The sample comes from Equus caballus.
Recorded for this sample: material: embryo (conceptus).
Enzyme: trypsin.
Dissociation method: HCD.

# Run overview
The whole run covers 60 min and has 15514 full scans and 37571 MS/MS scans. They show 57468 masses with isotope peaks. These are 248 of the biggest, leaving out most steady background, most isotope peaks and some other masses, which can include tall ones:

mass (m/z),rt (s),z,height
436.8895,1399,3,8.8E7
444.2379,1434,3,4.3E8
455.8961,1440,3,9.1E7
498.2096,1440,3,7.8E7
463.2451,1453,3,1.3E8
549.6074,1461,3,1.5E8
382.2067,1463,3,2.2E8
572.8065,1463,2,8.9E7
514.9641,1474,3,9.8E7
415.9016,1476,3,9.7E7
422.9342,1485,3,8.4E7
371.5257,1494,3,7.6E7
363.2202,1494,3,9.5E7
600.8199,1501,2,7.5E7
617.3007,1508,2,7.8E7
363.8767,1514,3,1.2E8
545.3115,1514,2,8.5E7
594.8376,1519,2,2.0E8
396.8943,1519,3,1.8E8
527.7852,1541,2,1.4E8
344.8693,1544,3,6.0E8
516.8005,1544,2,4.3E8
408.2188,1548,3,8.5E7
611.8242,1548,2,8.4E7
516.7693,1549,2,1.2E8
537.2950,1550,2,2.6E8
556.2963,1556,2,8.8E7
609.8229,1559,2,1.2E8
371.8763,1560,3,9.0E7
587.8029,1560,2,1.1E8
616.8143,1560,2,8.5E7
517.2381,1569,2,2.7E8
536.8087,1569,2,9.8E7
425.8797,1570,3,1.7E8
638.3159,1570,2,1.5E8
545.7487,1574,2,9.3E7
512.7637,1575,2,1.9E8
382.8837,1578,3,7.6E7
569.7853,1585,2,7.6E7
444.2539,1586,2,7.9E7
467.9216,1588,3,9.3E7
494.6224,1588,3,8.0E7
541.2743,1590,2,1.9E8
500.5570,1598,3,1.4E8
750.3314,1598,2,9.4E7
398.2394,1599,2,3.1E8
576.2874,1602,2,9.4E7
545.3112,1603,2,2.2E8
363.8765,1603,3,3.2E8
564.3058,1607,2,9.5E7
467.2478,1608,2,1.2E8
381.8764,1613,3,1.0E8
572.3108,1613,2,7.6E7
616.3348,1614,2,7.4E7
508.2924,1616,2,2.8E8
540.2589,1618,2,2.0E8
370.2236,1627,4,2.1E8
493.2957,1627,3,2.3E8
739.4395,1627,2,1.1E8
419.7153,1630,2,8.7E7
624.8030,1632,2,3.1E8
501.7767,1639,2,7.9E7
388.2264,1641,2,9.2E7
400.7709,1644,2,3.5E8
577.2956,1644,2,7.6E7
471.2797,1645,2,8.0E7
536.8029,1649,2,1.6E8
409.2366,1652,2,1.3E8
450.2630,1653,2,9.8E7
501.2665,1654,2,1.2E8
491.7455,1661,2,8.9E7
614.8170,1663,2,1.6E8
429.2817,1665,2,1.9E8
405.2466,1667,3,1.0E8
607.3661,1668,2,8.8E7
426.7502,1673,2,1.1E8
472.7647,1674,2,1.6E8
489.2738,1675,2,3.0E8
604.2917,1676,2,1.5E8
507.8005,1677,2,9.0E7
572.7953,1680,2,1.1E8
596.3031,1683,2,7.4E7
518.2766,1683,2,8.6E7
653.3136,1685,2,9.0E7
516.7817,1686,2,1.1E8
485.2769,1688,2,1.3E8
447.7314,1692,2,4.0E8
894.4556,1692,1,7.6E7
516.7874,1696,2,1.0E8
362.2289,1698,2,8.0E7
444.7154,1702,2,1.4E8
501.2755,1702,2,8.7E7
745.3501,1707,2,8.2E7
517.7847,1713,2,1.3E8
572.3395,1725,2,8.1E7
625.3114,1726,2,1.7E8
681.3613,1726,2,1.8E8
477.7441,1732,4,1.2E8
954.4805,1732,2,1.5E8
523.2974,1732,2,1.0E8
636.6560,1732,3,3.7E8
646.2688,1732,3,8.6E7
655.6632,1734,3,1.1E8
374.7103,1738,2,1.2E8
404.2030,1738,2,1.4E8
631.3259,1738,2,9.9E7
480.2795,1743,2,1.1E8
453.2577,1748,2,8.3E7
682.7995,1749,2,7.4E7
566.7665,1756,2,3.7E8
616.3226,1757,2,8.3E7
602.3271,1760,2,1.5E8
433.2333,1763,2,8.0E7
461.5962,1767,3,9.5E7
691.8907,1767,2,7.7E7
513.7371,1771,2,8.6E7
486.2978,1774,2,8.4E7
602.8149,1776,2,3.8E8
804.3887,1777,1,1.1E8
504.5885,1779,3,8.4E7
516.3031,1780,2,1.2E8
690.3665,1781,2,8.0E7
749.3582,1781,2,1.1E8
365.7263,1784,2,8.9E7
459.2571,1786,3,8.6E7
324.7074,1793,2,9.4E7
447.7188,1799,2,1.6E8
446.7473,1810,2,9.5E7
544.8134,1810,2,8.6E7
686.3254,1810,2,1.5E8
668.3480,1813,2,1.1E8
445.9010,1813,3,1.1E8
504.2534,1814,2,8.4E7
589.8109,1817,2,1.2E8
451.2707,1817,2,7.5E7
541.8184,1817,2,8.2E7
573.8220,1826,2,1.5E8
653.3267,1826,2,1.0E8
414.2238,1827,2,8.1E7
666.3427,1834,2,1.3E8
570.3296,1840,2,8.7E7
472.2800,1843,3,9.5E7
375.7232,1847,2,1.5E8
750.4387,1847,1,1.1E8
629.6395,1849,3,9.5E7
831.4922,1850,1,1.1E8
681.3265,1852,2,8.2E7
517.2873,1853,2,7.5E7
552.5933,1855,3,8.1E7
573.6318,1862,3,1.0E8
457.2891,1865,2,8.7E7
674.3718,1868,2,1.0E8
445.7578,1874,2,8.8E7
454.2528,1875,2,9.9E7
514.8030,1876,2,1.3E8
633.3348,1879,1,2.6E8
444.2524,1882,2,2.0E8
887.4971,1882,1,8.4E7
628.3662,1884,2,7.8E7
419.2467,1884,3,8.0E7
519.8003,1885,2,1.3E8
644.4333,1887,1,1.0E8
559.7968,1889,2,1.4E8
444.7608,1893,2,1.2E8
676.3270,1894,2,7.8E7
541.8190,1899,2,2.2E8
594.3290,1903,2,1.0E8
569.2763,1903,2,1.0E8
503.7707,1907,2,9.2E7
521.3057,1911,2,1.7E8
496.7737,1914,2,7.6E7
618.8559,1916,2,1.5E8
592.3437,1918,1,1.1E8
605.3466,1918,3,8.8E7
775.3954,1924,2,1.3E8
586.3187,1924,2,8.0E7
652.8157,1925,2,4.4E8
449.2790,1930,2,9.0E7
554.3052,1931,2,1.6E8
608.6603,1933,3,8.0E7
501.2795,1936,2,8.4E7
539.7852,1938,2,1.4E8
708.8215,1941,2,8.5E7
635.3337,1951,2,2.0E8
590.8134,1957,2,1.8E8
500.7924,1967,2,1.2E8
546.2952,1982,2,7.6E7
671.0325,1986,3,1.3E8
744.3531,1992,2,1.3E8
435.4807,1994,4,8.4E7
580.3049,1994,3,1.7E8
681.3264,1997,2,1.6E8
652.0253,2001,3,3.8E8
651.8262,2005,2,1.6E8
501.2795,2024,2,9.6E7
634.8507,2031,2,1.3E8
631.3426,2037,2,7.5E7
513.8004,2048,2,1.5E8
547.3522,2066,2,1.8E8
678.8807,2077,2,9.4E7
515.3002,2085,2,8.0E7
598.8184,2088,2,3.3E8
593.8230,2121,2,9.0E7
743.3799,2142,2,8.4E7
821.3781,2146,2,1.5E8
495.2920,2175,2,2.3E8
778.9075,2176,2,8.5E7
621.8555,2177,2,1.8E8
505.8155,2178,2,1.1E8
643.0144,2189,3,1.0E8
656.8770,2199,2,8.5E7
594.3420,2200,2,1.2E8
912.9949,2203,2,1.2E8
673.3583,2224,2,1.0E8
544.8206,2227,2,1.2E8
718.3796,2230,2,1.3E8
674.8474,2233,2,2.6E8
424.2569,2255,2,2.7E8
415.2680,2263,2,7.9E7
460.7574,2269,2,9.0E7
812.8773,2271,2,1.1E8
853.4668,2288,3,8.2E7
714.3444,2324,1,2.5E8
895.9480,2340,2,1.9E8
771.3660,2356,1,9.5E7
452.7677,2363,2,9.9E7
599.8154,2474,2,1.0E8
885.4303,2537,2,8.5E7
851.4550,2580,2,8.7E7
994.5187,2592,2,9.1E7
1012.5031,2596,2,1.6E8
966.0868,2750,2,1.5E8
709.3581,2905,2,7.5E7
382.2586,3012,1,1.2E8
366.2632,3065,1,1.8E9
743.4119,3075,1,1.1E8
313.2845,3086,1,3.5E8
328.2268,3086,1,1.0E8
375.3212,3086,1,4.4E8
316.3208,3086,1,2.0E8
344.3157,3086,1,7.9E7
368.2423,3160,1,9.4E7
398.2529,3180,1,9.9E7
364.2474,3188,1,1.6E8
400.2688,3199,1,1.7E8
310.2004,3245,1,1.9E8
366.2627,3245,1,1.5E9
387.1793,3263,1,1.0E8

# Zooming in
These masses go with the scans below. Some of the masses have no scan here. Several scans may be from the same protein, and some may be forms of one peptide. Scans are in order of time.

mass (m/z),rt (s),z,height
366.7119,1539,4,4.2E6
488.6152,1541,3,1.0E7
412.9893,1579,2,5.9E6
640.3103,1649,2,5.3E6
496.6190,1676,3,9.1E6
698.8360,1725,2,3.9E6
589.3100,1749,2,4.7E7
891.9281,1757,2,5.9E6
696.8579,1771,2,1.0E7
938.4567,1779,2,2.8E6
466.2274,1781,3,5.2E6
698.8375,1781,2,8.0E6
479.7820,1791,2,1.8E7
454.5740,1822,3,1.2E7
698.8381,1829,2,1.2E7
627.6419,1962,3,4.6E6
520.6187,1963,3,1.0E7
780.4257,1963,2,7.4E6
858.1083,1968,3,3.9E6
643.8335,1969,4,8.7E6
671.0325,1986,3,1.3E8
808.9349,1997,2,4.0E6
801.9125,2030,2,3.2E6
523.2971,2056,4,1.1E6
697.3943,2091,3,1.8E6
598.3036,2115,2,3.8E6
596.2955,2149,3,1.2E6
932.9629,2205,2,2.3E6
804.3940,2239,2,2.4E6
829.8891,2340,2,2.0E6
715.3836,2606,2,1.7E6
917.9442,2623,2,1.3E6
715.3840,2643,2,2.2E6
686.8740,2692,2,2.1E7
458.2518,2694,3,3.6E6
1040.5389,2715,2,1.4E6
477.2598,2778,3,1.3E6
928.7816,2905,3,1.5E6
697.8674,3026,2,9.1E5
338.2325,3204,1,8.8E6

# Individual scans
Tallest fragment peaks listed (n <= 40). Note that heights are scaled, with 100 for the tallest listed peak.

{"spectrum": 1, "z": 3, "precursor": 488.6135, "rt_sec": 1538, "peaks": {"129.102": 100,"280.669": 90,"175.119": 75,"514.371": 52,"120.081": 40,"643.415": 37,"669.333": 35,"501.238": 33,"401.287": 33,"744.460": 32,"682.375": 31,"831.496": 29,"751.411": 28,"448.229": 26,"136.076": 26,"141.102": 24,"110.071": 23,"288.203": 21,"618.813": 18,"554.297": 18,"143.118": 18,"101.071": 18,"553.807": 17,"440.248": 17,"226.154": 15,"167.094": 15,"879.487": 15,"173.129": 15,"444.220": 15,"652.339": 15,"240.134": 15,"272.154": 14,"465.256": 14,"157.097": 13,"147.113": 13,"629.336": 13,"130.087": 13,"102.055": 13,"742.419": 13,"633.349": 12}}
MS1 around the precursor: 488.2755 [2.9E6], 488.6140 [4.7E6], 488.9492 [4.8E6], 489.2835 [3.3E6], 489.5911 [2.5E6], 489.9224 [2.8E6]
Possible identities:
  RYQK(cam)STELLIR (0.85)
Interpreted peaks: y1 175.12; y4 514.37; y5 643.42; y3 401.29; y6 744.46; y7 831.50; b3 448.23; imm. Y 136.08; y2 288.20; imm. Q 101.07; imm. E 102.06; b4 633.35

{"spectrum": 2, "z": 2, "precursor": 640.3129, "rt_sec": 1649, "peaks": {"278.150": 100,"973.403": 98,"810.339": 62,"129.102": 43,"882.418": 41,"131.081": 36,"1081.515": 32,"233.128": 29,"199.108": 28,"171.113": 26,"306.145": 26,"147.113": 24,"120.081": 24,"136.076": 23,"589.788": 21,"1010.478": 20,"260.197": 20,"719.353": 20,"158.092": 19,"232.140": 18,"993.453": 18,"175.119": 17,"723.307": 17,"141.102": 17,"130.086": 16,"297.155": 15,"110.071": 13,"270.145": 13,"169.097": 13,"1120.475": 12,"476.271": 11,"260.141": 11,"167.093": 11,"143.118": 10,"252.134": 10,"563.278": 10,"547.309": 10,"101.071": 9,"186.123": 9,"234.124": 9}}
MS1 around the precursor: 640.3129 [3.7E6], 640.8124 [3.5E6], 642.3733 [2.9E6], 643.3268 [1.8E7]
Possible identities:
  TPAQYD(cam)ASELK (0.90)
Interpreted peaks: y1-H2O 129.10; y7 882.42; y9 1081.52; b2 199.11; a2 171.11; y1 147.11; imm. Y 136.08; y10++ 589.79; y8 1010.48; y2 260.20; y6 719.35; y8-NH3 993.45; y1-NH3 130.09; internal-PAQ 297.16; b3 270.15; y4 476.27; b3-H2O 252.13; y5 547.31; imm. Q 101.07

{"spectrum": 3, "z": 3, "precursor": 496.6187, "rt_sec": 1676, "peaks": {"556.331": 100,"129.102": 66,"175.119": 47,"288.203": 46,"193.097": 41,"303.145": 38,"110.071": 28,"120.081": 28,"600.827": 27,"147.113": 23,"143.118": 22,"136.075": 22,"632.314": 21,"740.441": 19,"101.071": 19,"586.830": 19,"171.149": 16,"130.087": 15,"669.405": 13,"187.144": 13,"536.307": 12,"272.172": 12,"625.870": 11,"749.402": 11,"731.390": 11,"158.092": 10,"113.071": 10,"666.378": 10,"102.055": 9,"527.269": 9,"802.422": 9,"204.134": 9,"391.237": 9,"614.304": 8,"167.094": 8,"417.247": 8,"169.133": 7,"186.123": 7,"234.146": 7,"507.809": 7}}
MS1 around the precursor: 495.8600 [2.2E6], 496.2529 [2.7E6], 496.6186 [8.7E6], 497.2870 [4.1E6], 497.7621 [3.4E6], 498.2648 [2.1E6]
Possible identities:
  (cam)-YRPGTVALREIR (0.70)
Interpreted peaks: y10++ 556.33; y1 175.12; y2 288.20; a1 193.10; b10++ 600.83; imm. Y 136.08; b5 632.31; y6-NH3 740.44; y5-NH3 669.41; b9++ 536.31; y11-NH3++ 625.87; b6 731.39; y1-NH3 158.09; imm. E 102.06; b7 802.42; b5-H2O 614.30; y3 417.25; y9++ 507.81

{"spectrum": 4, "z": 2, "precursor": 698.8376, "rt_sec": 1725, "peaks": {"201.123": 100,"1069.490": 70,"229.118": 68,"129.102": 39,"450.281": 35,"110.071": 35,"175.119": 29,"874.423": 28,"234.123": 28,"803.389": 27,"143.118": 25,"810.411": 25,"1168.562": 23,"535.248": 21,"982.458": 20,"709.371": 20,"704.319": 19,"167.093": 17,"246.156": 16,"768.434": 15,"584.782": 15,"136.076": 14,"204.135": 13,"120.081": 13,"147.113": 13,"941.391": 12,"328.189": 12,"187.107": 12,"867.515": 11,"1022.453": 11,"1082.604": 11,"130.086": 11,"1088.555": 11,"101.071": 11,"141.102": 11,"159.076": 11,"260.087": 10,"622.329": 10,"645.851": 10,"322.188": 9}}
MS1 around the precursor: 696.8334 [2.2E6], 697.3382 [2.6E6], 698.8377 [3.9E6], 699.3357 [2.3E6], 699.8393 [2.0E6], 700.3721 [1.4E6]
Possible identities:
  DIVSD(cam)TSGDFRK (0.90)
Interpreted peaks: a2 201.12; y9 1069.49; b2 229.12; y1-H2O 129.10; y3 450.28; y7 810.41; y10 1168.56; y9++ 535.25; y8 982.46; y10++ 584.78; imm. F 120.08; y1 147.11; b3 328.19; internal-VS 187.11; y1-NH3 130.09; internal-SD(cam) 260.09; y5 622.33

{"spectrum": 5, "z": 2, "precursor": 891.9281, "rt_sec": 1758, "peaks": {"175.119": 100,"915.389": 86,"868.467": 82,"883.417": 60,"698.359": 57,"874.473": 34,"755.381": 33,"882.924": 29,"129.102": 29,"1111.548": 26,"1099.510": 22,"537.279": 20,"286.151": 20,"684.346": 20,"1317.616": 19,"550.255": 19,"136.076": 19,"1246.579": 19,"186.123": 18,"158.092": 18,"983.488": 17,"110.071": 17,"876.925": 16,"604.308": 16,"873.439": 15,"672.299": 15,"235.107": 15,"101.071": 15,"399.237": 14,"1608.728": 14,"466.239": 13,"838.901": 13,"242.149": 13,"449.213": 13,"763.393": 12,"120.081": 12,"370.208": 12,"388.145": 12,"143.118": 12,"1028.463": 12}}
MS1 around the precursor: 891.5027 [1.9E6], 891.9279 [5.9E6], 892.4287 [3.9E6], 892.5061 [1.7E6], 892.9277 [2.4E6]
Possible identities:
  (cam)-SNEQRQDIAFAYQR (0.65)
  SNE(cam)QRQDIAFAYQR (0.10)
Interpreted peaks under the best match: y1 175.12; b7 915.39; y7 868.47; p-NH3++ 883.42; y11++ 698.36; y6 755.38; p-H2O++ 882.92; y9 1111.55; b9 1099.51; y4 537.28; y2-NH3 286.15; y5 684.35; b11 1317.62; b9++ 550.26; imm. Y 136.08; b10 1246.58; y1-NH3 158.09; y8 983.49; b5 672.30; internal-AY 235.11; imm. Q 101.07; b13 1608.73; y3 466.24; y3-NH3 449.21; imm. F 120.08; b3 388.15; b8 1028.46

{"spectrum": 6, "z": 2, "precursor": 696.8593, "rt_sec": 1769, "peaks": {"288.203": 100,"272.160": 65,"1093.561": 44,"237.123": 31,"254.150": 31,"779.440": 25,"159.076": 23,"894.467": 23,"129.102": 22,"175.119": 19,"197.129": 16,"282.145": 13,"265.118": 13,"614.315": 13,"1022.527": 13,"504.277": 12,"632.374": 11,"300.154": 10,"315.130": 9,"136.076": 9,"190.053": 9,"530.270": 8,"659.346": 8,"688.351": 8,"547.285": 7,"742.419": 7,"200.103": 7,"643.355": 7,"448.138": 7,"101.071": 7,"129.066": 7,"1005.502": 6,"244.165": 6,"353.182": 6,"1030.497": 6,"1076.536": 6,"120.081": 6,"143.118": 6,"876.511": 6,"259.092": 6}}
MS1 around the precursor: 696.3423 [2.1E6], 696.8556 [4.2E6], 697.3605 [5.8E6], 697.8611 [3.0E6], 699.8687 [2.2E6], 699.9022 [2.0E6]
Possible identities:
  E(cam)IAQDFKTDLR (0.60)
  (cam)-EIAQDFKTDLR (0.05)
Interpreted peaks under the best match: y2 288.20; a2 272.16; y9 1093.56; y6 779.44; a1 159.08; y7 894.47; y1 175.12; b2-H2O 282.15; y8 1022.53; y4 504.28; y5 632.37; b2 300.15; internal-AQD 315.13; p-NH3++ 688.35; y9++ 547.29; internal-AQ 200.10; imm. Q 101.07; y8-NH3 1005.50; b3-H2O 353.18; y9-NH3 1076.54; imm. F 120.08

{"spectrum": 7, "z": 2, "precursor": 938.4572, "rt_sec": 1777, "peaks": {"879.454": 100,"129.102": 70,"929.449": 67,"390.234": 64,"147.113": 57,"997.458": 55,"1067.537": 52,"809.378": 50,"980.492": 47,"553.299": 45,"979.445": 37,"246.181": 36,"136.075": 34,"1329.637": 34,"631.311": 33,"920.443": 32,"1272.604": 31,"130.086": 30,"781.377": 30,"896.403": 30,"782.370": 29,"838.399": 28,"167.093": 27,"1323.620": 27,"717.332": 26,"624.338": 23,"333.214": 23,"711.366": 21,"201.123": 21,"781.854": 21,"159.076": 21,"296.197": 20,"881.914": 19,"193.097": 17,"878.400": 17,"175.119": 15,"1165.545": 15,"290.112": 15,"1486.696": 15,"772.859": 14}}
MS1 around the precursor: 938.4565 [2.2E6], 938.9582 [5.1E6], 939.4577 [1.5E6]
Possible identities:
  LSLEGDH(cam)STPASAYGSVK (0.70)
Interpreted peaks: y9 879.45; y1-H2O 129.10; p-H2O++ 929.45; y4 390.23; y1 147.11; b9 997.46; y11 1067.54; b7 809.38; y5 553.30; b9-H2O 979.45; y2 246.18; imm. Y 136.08; y12++ 631.31; y1-NH3 130.09; b8 896.40; y16++ 838.40; b13 1323.62; y14++ 717.33; y6 624.34; y3 333.21; y7 711.37; b2 201.12; y15++ 781.85; internal-AS 159.08; b3-H2O 296.20; y17++ 881.91; b8-H2O 878.40; b11 1165.55; y15-H2O++ 772.86

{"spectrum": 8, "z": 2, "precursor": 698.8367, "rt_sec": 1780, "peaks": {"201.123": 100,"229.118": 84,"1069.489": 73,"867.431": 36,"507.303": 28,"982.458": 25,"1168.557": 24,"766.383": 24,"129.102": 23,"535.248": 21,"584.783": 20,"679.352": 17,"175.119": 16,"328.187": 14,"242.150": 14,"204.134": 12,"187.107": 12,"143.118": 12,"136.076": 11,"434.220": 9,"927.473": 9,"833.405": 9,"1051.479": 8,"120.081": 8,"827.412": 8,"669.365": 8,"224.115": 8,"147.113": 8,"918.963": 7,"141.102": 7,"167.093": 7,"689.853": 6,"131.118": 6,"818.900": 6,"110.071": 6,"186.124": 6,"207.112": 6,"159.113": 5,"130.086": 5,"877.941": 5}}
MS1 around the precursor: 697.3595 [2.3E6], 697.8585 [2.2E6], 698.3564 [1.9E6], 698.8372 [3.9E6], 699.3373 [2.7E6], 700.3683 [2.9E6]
The same precursor as scan 4. A modification may sit on another residue here, which would move the fragments between the two sites. Shared peaks include that scan's b2, b3, y8, y9, y9++, y10 and y10++.
Possible identities:
  DIVSDTSGDFRK(cam) (0.55)
Interpreted peaks: a2 201.12; b2 229.12; y9 1069.49; y7 867.43; y3 507.30; y8 982.46; y10 1168.56; y6 766.38; y9++ 535.25; y10++ 584.78; y5 679.35; b3 328.19; y1 204.13; y1-NH3 187.11; y7++ 434.22; y9-H2O 1051.48; imm. F 120.08; y1-H2O 186.12

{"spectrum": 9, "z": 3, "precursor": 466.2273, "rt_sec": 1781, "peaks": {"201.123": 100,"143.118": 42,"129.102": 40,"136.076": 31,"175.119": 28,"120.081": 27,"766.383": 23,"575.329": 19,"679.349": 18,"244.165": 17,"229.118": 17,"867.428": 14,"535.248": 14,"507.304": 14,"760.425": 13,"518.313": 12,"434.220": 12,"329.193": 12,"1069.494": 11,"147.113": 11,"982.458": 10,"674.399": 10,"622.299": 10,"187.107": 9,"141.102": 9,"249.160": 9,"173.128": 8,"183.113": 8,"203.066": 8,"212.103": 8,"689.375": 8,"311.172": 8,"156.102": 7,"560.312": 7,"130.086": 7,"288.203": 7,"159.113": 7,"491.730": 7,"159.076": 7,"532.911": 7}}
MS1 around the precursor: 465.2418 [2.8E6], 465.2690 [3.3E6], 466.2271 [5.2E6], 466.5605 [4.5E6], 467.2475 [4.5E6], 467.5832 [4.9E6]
Possible identities:
  DIVSDTSGD(cam)FRK (0.25)
Interpreted peaks: a2 201.12; y1-H2O 129.10; imm. F 120.08; y6 766.38; y5 679.35; b2 229.12; y7 867.43; y9++ 535.25; y7++ 434.22; y9 1069.49; y1 147.11; y8 982.46; internal-VS 187.11; internal-SD 203.07; y1-NH3 130.09; internal-VS-CO 159.11; y8++ 491.73

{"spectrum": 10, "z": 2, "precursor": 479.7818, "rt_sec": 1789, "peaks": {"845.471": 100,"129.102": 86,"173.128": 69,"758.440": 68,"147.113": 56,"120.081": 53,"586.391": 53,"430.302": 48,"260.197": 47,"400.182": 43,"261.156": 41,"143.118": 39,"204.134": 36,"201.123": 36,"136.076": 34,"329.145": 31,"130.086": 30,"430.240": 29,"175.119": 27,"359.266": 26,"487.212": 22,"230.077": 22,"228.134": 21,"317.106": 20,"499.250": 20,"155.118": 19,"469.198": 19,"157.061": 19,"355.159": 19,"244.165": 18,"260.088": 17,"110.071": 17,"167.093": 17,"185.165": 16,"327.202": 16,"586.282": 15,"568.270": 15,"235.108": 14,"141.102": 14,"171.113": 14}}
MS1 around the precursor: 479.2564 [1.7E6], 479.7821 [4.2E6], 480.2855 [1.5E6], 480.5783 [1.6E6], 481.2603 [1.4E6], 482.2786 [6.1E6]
Possible identities:
  LSD(cam)GVAVLK (0.75)
Interpreted peaks: y8 845.47; y1-H2O 129.10; a2 173.13; y7 758.44; y1 147.11; y6 586.39; y4 430.30; y2 260.20; internal-D(cam)GVA 400.18; internal-VA-CO 143.12; b2 201.12; internal-D(cam)GV 329.15; y1-NH3 130.09; y3 359.27; internal-D(cam)G 230.08; internal-GVA 228.13; internal-SD(cam)G 317.11; b3-H2O 355.16; internal-SD(cam) 260.09; internal-GVAV 327.20; internal-VA 171.11

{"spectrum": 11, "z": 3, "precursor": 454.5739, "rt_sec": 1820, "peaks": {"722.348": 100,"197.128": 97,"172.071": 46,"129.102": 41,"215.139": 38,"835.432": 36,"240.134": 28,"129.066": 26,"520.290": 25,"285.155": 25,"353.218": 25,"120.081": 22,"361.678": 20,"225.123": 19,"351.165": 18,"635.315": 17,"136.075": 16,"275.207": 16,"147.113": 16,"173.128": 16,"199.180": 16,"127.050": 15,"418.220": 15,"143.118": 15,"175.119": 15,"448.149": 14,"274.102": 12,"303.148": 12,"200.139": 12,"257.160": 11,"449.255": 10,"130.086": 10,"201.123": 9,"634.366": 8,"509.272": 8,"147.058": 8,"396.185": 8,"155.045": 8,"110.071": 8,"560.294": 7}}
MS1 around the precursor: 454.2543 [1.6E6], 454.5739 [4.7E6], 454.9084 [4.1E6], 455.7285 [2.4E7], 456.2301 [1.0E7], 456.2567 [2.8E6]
Possible identities: unassigned

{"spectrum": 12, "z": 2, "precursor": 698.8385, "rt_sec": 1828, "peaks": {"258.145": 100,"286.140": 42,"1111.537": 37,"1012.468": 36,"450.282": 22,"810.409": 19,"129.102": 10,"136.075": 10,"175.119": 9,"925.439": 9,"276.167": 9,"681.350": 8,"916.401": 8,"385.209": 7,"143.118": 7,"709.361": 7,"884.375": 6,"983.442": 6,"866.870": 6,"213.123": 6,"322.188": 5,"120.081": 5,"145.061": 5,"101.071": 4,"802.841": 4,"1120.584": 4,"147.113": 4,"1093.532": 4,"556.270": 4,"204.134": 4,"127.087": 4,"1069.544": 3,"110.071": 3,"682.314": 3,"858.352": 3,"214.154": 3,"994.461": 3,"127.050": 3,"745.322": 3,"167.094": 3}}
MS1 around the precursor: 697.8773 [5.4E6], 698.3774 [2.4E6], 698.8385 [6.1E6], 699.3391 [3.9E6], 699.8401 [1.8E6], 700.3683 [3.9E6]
Possible identities:
  D(cam)IVSDTSGDFRK (0.45)
  (cam)-DIVSDTSGDFRK (0.25)
Interpreted peaks under the best match: a2 258.15; b2 286.14; y10 1111.54; y9 1012.47; y3 450.28; y7 810.41; y1-H2O 129.10; y8 925.44; b3 385.21; y6 709.36; imm. F 120.08; a1 145.06; y1 147.11; y10-H2O 1093.53; y10++ 556.27; y9-H2O 994.46

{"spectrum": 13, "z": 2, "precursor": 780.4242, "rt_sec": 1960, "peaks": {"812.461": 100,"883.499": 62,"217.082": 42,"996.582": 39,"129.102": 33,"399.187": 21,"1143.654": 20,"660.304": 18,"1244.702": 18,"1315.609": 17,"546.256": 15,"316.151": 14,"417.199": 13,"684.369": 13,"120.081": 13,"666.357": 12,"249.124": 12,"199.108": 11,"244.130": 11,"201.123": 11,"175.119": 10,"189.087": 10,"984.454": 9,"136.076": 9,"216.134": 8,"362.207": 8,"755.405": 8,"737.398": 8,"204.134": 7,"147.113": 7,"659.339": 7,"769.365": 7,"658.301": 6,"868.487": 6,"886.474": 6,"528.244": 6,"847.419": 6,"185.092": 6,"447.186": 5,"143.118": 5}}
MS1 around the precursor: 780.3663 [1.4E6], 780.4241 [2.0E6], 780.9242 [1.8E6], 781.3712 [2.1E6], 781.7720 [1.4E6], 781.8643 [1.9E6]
Possible identities:
  SEVTFLAPVTRPDK (0.99)
Interpreted peaks: y7 812.46; y8 883.50; b2 217.08; y9 996.58; y1-H2O 129.10; b4-H2O 399.19; y10 1143.65; y11 1244.70; b5-H2O 546.26; b3 316.15; b4 417.20; imm. F 120.08; internal-PVTRPD 666.36; internal-TF 249.12; y2-H2O 244.13; internal-VT 201.12; a2 189.09; internal-TFL 362.21; y1 147.11; b6-H2O 659.34

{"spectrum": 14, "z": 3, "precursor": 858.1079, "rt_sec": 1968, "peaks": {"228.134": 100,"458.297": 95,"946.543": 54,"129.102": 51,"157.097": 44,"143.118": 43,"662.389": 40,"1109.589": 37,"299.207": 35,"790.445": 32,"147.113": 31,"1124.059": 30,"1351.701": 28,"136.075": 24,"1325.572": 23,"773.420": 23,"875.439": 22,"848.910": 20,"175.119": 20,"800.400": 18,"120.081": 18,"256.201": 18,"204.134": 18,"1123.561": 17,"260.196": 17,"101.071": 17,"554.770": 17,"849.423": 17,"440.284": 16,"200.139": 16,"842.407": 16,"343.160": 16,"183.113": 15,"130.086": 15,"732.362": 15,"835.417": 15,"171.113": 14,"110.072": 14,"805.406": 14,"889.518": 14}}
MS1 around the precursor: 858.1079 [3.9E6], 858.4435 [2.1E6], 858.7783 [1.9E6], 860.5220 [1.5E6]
Possible identities:
  VGAVDADKHQSLGGQYGVQGFPTIK (0.99)
Interpreted peaks: b3 228.13; y4 458.30; y9 946.54; a2 129.10; b2 157.10; internal-AV-CO 143.12; y6 662.39; y10 1109.59; y7 790.45; y1 147.11; y21++ isotope 1124.06; y13 1351.70; imm. Y 136.08; y7-NH3 773.42; b9-H2O 875.44; imm. F 120.08; y21++ 1123.56; y2 260.20; imm. Q 101.07; b11++ 554.77; y4-H2O 440.28; a3 200.14; b17++ 842.41; internal-GAVD 343.16; y1-NH3 130.09; b15++ 732.36; internal-AV 171.11; imm. H 110.07; y8 889.52

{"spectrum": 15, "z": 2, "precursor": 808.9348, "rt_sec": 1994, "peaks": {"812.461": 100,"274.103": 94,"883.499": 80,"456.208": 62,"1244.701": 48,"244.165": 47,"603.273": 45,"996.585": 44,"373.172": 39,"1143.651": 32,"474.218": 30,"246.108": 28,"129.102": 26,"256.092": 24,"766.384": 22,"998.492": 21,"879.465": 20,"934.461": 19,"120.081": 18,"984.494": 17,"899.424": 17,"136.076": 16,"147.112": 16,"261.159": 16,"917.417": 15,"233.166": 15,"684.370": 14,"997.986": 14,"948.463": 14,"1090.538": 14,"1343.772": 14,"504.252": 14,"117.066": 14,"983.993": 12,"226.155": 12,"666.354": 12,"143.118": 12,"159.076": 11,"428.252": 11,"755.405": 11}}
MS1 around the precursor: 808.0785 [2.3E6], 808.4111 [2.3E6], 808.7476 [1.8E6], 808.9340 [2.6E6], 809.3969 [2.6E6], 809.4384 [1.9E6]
Against scan 13, the neutral mass is about 57.02 Da heavier. Recurring here: scan 13's y1, y7, y8, y9, y10 and y11. Shifted by that mass: scan 13's b2 to 274.10, b3 to 373.17, b4 to 474.22.
Possible identities:
  (cam)-SEVTFLAPVTRPDK (0.50)
  (cam)-SEVTFLAPVTRDPK (0.15)
  SE(cam)VTFLAPVTRPDK (0.05)
Interpreted peaks under the best match: y7 812.46; b2 274.10; y8 883.50; b4-H2O 456.21; y11 1244.70; b5-H2O 603.27; y9 996.59; b3 373.17; y10 1143.65; b4 474.22; a2 246.11; y1-H2O 129.10; b2-H2O 256.09; imm. F 120.08; y1 147.11; internal-FL 261.16; internal-FL-CO 233.17; y12 1343.77; a1 117.07; internal-PVTRPD 666.35

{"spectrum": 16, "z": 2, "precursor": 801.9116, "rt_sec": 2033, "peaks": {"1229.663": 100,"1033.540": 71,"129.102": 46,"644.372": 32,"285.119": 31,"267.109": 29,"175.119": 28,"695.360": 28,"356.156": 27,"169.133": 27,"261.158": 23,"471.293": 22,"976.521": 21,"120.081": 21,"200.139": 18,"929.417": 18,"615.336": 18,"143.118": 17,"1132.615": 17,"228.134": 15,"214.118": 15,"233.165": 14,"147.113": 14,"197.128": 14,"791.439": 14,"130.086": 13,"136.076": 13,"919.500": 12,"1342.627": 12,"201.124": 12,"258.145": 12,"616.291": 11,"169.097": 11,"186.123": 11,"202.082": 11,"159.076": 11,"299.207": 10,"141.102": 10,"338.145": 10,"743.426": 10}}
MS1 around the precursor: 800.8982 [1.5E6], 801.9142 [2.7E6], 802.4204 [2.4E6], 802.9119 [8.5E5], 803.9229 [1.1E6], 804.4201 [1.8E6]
Possible identities:
  (cam)-GSTAPVGGGAFPAISTR (0.65)
Interpreted peaks: y13 1229.66; y11 1033.54; y6 644.37; b3-H2O 285.12; y1 175.12; b4-H2O 356.16; internal-PV-CO 169.13; y10 976.52; imm. F 120.08; y13++ 615.34; y12 1132.62; internal-VGG 214.12; internal-PV 197.13; y7 791.44; y9 919.50; internal-IS 201.12; internal-AP 169.10; b2 202.08; internal-AP-CO 141.10

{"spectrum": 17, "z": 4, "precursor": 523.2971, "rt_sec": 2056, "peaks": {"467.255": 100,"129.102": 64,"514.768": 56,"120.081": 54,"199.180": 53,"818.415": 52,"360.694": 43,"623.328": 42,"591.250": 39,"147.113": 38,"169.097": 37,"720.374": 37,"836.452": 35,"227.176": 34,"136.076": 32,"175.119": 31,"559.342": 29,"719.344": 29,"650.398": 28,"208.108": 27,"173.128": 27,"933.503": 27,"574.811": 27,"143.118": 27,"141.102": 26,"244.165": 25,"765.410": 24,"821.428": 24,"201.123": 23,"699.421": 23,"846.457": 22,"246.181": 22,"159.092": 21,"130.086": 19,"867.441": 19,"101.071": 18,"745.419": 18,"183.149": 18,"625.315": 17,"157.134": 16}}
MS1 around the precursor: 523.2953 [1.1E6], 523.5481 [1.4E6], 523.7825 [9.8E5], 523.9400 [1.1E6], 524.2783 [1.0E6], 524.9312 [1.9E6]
Possible identities:
  KISSVQSIVPALEIANAH(cam)R (0.35)
Interpreted peaks: y1 175.12; y10++ 574.81; y7 867.44; imm. Q 101.07; y5 625.32

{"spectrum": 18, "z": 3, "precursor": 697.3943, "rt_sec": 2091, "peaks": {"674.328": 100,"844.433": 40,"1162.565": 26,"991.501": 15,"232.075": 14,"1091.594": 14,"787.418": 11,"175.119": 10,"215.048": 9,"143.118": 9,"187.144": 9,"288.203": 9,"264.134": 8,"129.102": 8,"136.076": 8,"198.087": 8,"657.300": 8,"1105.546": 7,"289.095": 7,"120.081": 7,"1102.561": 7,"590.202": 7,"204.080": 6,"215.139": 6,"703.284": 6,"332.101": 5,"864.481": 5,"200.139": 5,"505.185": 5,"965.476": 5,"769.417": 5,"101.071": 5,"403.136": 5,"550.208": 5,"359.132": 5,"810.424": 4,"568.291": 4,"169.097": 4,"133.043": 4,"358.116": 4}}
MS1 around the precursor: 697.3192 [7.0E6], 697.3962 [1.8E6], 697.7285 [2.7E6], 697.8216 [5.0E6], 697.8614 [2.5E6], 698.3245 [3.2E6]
Possible identities: not identified

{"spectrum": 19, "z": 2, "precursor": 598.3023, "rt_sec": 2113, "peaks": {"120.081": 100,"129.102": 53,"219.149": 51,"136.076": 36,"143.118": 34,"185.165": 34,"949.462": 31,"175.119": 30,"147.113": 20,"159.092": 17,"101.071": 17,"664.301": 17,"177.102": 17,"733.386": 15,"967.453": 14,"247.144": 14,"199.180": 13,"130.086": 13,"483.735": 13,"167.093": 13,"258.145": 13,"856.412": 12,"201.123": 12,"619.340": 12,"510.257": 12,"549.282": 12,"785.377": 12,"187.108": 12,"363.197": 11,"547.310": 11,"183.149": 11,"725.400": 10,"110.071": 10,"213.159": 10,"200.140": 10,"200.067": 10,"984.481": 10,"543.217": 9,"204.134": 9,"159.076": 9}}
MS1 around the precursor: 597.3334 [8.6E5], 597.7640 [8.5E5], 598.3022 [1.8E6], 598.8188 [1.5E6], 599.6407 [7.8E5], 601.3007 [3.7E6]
Possible identities:
  VFSEWSAIEK (0.90)
Interpreted peaks: imm. F 120.08; y1-H2O 129.10; a2 219.15; y8 949.46; y1 147.11; imm. W 159.09; y6 733.39; b2 247.14; y1-NH3 130.09; y2-H2O 258.15; y5 547.31

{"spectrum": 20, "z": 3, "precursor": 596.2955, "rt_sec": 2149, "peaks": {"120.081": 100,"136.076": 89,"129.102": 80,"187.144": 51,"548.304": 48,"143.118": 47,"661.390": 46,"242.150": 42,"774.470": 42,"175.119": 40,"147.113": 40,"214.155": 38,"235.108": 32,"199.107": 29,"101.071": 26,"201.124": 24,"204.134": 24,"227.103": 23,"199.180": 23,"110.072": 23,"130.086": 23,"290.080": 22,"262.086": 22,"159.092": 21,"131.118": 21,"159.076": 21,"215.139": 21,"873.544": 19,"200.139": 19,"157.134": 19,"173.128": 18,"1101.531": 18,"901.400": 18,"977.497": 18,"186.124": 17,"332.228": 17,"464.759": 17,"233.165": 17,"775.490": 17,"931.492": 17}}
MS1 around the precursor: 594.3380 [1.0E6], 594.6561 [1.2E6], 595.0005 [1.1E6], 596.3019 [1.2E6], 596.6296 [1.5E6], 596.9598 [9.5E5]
Possible identities:
  C(cam)EFQDAYVLLSEK(cam)K (0.70)
  C(cam)EFQDAYVLLSE(cam)KK (0.05)
Interpreted peaks under the best match: imm. F 120.08; imm. Y 136.08; y1-H2O 129.10; y4 548.30; y5 661.39; y6 774.47; y1 147.11; imm. Q 101.07; y1-NH3 130.09; b2 290.08; a2 262.09; y7 873.54; y2 332.23

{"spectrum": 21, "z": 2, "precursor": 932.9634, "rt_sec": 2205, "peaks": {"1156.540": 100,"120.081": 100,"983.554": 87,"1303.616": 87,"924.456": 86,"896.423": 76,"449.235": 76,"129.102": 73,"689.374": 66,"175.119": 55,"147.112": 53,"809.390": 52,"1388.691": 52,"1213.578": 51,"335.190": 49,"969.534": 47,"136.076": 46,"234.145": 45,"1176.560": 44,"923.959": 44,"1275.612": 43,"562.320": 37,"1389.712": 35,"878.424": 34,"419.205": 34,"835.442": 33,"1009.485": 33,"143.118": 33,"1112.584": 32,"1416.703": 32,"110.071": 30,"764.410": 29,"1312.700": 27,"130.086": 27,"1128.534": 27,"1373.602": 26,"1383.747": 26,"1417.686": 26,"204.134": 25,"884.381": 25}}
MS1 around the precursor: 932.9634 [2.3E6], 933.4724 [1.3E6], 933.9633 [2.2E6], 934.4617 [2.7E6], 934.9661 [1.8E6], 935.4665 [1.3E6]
Possible identities:
  FD(cam)RGYISPYFINTSK (0.35)
  (cam)-FDRGYISPYFINTSK (0.10)
Interpreted peaks under the best match: b9 1156.54; imm. F 120.08; b10 1303.62; p-NH3++ 924.46; b7 896.42; y4 449.24; y1-H2O 129.10; y1 147.11; b6 809.39; a11 1388.69; y3 335.19; imm. Y 136.08; y2 234.15; p-H2O++ 923.96; a10 1275.61; y5 562.32; y12 1389.71; b7-H2O 878.42; b11 1416.70; y13-H2O++ 764.41; y1-NH3 130.09

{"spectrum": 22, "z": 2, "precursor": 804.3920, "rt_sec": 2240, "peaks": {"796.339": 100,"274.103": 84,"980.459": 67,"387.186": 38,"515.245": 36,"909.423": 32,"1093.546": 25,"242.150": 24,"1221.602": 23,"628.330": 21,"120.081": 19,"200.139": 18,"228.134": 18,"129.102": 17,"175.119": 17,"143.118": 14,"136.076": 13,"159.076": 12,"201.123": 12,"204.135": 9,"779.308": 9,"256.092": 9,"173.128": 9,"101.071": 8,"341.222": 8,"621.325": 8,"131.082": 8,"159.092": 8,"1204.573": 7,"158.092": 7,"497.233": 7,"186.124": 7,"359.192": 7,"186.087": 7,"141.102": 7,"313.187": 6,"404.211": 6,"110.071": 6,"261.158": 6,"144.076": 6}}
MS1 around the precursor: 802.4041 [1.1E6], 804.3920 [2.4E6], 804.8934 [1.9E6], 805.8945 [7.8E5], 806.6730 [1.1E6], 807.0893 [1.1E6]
Possible identities:
  (cam)-TDIQIALPSGC(cam)YGR (0.90)
Interpreted peaks: y7 796.34; b2 274.10; y9 980.46; b3 387.19; b4 515.25; y8 909.42; y10 1093.55; internal-IQ 242.15; y11 1221.60; b5 628.33; y1 175.12; imm. Y 136.08; b1 159.08; y7-NH3 779.31; b2-H2O 256.09; imm. Q 101.07; a1 131.08; y11-NH3 1204.57; y1-NH3 158.09; b4-H2O 497.23; a3 359.19; internal-QIA 313.19

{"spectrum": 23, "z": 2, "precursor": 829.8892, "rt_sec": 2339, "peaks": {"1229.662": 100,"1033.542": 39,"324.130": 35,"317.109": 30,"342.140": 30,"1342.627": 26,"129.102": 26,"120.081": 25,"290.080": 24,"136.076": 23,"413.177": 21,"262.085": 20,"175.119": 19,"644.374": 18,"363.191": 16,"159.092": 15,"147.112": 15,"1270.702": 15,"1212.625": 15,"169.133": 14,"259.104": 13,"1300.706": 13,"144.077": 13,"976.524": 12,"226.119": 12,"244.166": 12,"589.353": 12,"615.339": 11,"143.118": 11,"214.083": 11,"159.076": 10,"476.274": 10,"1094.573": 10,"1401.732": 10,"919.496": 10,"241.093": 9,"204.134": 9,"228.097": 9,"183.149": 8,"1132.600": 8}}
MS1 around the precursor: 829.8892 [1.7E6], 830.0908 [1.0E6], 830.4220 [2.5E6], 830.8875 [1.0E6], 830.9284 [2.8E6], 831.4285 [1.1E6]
Possible identities:
  C(cam)EFQD(cam)AYVLLSEK (0.70)
Interpreted peaks: y1-H2O 129.10; imm. F 120.08; b2 290.08; imm. Y 136.08; a2 262.09; y3 363.19; y1 147.11; y5 589.35; y4 476.27; y9 1094.57

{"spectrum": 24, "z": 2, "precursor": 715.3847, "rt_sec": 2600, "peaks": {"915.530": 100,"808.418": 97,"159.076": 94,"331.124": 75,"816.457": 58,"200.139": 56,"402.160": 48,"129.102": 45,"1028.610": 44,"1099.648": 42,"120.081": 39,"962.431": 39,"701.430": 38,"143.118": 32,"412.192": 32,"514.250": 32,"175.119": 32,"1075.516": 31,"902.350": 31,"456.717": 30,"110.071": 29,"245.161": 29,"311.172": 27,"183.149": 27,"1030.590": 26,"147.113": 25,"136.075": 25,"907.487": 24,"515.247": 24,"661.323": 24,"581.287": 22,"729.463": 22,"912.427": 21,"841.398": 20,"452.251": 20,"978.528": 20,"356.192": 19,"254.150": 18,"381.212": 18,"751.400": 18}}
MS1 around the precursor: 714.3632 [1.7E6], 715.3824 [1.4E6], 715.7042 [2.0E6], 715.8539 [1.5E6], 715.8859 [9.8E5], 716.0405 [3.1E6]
Possible identities:
  (cam)-SGEAIVDAALSALR (0.25)
  SGE(cam)AIVDAALSALR (0.10)
Interpreted peaks under the best match: y9 915.53; b3 331.12; y8 816.46; b4 402.16; y10 1028.61; y11 1099.65; y7 701.43; y1 175.12; b5 515.25

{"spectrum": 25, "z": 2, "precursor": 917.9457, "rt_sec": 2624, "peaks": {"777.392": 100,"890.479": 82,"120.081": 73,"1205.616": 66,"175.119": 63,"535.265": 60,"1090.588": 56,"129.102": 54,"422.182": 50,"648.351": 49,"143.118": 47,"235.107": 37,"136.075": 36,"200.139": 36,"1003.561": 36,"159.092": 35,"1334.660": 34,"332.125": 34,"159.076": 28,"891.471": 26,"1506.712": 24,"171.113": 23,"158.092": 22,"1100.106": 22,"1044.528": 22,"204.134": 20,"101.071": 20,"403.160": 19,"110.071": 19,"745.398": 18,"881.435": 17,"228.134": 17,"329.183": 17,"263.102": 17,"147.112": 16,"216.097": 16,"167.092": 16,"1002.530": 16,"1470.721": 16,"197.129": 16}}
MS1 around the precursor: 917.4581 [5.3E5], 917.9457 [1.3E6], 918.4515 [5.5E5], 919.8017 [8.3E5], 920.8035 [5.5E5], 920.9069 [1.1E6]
Possible identities:
  GLGTD(cam)EDSLIEIIC(cam)SR (0.85)
Interpreted peaks: y6 777.39; y7 890.48; y10 1205.62; y1 175.12; y4 535.27; y9 1090.59; y3 422.18; y5 648.35; a2 143.12; a3 200.14; y8 1003.56; y11 1334.66; internal-GT 159.08; y12 1506.71; b2 171.11; y1-NH3 158.09; b3 228.13; b4 329.18

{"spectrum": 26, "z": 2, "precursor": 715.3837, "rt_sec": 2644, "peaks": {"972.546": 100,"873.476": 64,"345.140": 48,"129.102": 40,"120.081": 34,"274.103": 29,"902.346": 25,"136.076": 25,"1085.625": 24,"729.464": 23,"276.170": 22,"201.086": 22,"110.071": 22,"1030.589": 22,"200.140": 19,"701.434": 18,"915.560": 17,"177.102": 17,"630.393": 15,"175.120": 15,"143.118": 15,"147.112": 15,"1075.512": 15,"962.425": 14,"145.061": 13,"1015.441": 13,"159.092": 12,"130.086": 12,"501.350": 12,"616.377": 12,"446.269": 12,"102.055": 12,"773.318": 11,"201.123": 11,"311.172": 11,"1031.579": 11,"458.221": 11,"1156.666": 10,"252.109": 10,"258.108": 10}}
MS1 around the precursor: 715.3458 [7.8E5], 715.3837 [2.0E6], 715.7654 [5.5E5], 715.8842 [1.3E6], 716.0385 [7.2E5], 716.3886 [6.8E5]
Possible identities:
  SGEAIVD(cam)AALSALR (0.90)
Interpreted peaks: y9 972.55; y8 873.48; b4 345.14; b3 274.10; y10 1085.63; internal-EA 201.09; y7 701.43; y6 630.39; y1 175.12; b2 145.06; y4 446.27; imm. E 102.06; internal-LS 201.12; b5 458.22; y11 1156.67; internal-GEA 258.11

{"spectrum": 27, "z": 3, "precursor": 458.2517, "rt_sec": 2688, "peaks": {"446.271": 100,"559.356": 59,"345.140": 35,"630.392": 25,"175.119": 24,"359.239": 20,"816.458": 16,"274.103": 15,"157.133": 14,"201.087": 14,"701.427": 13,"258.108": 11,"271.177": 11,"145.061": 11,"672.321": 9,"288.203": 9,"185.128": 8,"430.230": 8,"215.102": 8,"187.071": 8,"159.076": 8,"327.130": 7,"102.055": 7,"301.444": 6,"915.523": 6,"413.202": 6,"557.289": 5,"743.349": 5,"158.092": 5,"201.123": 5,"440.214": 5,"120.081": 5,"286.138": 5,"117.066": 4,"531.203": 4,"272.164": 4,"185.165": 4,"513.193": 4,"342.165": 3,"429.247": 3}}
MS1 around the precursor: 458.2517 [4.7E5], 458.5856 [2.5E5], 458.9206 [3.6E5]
Relative to scan 26, the neutral mass is about 57.02 Da lighter. The peaks in common include scan 26's b2, b3, b4, y1, y4, y6 and y7. Moved by the same mass: scan 26's y8 to 816.46, y9 to 915.52.
Possible identities:
  SGEAIVDAALSALR (0.99)
Interpreted peaks: y4 446.27; y5 559.36; b4 345.14; y6 630.39; y1 175.12; y3 359.24; y8 816.46; b3 274.10; internal-AI-CO 157.13; internal-EA 201.09; y7 701.43; internal-GEA 258.11; y2-NH3 271.18; b2 145.06; b7 672.32; y2 288.20; internal-AI 185.13; internal-VD 215.10; internal-GE 187.07; internal-SA 159.08; b4-H2O 327.13; imm. E 102.06; y9 915.52; b6 557.29; b8 743.35; y1-NH3 158.09; internal-LS 201.12; b5-H2O 440.21; internal-VDA 286.14; a2 117.07; y4-NH3 429.25

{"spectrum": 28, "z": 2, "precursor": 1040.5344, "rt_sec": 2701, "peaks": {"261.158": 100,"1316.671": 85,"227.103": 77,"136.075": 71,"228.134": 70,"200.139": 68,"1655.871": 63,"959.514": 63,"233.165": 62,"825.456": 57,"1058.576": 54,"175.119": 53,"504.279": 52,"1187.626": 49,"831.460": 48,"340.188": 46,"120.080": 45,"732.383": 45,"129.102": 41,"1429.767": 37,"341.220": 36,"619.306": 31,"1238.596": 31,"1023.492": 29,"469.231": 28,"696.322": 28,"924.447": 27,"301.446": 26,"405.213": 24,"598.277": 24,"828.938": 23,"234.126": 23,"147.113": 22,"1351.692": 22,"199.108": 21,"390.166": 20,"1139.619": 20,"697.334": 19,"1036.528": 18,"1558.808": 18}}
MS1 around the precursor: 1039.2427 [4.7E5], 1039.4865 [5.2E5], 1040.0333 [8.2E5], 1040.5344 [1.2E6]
Possible identities:
  IFYPEIEEVQVLDVTER at M+1 (0.99)
Interpreted peaks: b2 261.16; y11 1316.67; internal-PE 227.10; imm. Y 136.08; internal-VQ 228.13; internal-VQ-CO 200.14; y14 1655.87; y8 959.51; a2 233.17; y9 1058.58; y1 175.12; y4 504.28; y10 1187.63; y7 831.46; internal-PEI 340.19; imm. F 120.08; y6 732.38; y12 1429.77; internal-QVL 341.22; y5 619.31; internal-PEIE 469.23; y3 405.21; internal-PEIEE 598.28; internal-PE-CO 199.11; internal-YPE 390.17; y13 1558.81

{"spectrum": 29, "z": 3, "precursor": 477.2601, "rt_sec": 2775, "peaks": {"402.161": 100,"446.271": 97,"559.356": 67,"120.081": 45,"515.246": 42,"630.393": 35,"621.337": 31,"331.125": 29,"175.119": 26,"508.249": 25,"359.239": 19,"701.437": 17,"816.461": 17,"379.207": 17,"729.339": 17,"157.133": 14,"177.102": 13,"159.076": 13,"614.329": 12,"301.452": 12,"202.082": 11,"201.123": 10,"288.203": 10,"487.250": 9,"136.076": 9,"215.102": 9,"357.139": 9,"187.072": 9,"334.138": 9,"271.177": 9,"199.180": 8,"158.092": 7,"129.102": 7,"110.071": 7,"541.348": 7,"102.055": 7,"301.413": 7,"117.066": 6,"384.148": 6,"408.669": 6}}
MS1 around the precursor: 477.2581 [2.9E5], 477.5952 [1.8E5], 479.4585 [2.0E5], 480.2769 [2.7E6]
The same neutral mass as scan 26, at another charge, but 2 min later. A modification may sit on another residue here, which would move the fragments between the two sites. Shared peaks include scan 26's y1, y4, y6 and y7.
Possible identities:
  (cam)-SGEAIVDAALSALR (0.75)
Interpreted peaks: b4 402.16; y4 446.27; y5 559.36; b5 515.25; y6 630.39; b3 331.13; y1 175.12; y3 359.24; y7 701.44; y8 816.46; b7 729.34; internal-SA 159.08; b2 202.08; internal-LS 201.12; y2 288.20; a5 487.25; internal-VD 215.10; internal-GE 187.07; y2-NH3 271.18; y1-NH3 158.09; y5-H2O 541.35; imm. E 102.06; a1 117.07; b4-H2O 384.15

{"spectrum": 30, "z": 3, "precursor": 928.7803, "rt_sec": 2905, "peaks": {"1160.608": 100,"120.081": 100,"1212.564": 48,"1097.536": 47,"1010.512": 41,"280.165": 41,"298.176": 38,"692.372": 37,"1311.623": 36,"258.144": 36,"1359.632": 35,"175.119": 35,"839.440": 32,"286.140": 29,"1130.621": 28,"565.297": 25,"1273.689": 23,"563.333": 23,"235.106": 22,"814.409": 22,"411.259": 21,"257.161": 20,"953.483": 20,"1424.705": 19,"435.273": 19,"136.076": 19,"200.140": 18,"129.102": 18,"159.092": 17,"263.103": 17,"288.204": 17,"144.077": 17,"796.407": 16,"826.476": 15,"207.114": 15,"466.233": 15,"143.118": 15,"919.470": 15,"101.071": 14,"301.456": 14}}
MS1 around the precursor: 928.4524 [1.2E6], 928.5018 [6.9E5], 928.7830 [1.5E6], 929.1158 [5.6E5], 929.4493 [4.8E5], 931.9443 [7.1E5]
Possible identities:
  FSLDLTHPVEDGIFDSGNFEQFLR at M+1 (0.99)
Interpreted peaks: imm. F 120.08; y10 1212.56; y9 1097.54; y5 692.37; b12 1311.62; y11 1359.63; y1 175.12; y6 839.44; internal-DGI 286.14; y4 563.33; b2 235.11; b7 814.41; y7 953.48; b13 1424.71; y3 435.27; internal-FD 263.10; y2 288.20; a2 207.11; imm. Q 101.07

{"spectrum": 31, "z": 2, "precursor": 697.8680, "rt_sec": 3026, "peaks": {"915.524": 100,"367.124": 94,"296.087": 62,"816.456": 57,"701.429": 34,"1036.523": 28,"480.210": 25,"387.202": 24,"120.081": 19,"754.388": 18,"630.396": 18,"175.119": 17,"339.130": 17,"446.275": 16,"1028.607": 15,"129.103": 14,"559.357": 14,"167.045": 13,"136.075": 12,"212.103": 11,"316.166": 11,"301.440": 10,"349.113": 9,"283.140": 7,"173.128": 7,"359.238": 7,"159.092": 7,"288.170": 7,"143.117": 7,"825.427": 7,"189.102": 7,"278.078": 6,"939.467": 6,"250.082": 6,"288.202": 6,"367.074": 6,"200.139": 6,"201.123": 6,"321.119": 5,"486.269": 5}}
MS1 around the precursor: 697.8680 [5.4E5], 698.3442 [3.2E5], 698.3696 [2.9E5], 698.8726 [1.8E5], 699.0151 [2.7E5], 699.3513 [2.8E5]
Relative to scan 27, this peptide measures about 21.99 Da heavier. Shared peaks include that scan's y2, y3, y4, y5, y6, y7, y8 and y9. Moved by the same mass: that scan's b3 to 296.09, b4 to 367.12.
Possible identities:
  SGEAIVDAALSALR and a sodium ion in place of a proton (+21.982 Da), position not fixed by the fragments (0.90)
Interpreted peaks: y9 915.52; b4 367.12; b3 296.09; y8 816.46; y7 701.43; b5 480.21; y6 630.40; y1 175.12; a4 339.13; y4 446.28; y10 1028.61; y5 559.36; b4-H2O 349.11; internal-LS-CO 173.13; y3 359.24; b3-H2O 278.08; y2 288.20; internal-LS 201.12

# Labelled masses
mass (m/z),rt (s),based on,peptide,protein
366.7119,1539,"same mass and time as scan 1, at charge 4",RYQK(cam)STELLIR,H3-3B
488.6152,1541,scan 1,RYQK(cam)STELLIR,H3-3B
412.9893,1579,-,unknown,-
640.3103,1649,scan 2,TPAQYD(cam)ASELK,ANXA2
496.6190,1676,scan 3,(cam)-YRPGTVALREIR (uncertain),"H3-3B, if the peptide is right"
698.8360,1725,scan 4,DIVSD(cam)TSGDFRK,ANXA2
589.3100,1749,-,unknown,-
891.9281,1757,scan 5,(cam)-SNEQRQDIAFAYQR (uncertain),"ANXA2, if the peptide is right"
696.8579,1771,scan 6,E(cam)IAQDFKTDLR (uncertain),"H3-3B, if the peptide is right"
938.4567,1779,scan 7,LSLEGDH(cam)STPASAYGSVK (uncertain),"ANXA2, if the peptide is right"
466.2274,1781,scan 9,DIVSDTSGD(cam)FRK (only a guess),"ANXA2, if the peptide is right"
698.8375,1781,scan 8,DIVSDTSGDFRK(cam) (uncertain),"ANXA2, if the peptide is right"
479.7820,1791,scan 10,LSD(cam)GVAVLK (uncertain),"HSPD1, if the peptide is right"
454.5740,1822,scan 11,unknown,-
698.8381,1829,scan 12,D(cam)IVSDTSGDFRK (only a guess),"ANXA2, if the peptide is right"
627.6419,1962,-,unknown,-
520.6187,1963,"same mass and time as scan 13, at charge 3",SEVTFLAPVTRPDK,FAHD2A
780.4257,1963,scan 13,SEVTFLAPVTRPDK,FAHD2A
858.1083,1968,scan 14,VGAVDADKHQSLGGQYGVQGFPTIK,PDIA6
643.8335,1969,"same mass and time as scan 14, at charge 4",VGAVDADKHQSLGGQYGVQGFPTIK,PDIA6
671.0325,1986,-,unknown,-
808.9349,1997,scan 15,(cam)-SEVTFLAPVTRPDK (uncertain),"FAHD2A, if the peptide is right"
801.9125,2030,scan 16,(cam)-GSTAPVGGGAFPAISTR (uncertain),"PDIA6, if the peptide is right"
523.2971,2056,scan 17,KISSVQSIVPALEIANAH(cam)R (only a guess),"HSPD1, if the peptide is right"
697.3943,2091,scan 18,unknown,-
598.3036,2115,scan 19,VFSEWSAIEK,SNX4
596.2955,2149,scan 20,C(cam)EFQDAYVLLSEK(cam)K (uncertain),"HSPD1, if the peptide is right"
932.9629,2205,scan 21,FD(cam)RGYISPYFINTSK (only a guess),"HSPD1, if the peptide is right"
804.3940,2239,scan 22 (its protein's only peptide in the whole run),(cam)-TDIQIALPSGC(cam)YGR,DUT (rests on one peptide)
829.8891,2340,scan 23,C(cam)EFQD(cam)AYVLLSEK (uncertain),"HSPD1, if the peptide is right"
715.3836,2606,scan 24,(cam)-SGEAIVDAALSALR (only a guess),"PDIA6, if the peptide is right"
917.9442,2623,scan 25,GLGTD(cam)EDSLIEIIC(cam)SR,ANXA2
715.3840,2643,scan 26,SGEAIVD(cam)AALSALR,PDIA6
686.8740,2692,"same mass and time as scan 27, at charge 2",SGEAIVDAALSALR,PDIA6
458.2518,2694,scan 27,SGEAIVDAALSALR,PDIA6
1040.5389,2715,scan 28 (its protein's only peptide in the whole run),IFYPEIEEVQVLDVTER at M+1,DUT (rests on one peptide)
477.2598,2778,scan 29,(cam)-SGEAIVDAALSALR (uncertain),"PDIA6, if the peptide is right"
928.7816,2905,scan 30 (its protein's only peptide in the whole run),FSLDLTHPVEDGIFDSGNFEQFLR at M+1,RPL22L1 (rests on one peptide)
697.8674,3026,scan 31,"SGEAIVDAALSALR, carrying a sodium ion in place of a proton (+21.982 Da) at an undetermined site",PDIA6
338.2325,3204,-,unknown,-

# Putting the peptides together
- Scans 2, 4 and 25: 3 peptides of Annexin (ANXA2, A0A9L0RJG1). These scans cover residues 161-171, 176-191 and 214-225 of its 395 residues. Scans 5, 7, 8, 9 and 12 may belong here too.
- Scans 14, 26, 27 and 31: 2 peptides of Protein disulfide-isomerase A6 (PDIA6, A0A9L0RAL3). These scans cover residues 78-102 and 119-132 of its 483 residues. Scans 16, 24 and 29 may belong here too.
- Scans 22 and 28: 2 peptides of Deoxyuridine 5'-triphosphate nucleotidohydrolase (DUT, A0A3Q2H2S3). These scans cover residues 136-149 and 205-221 of its 232 residues.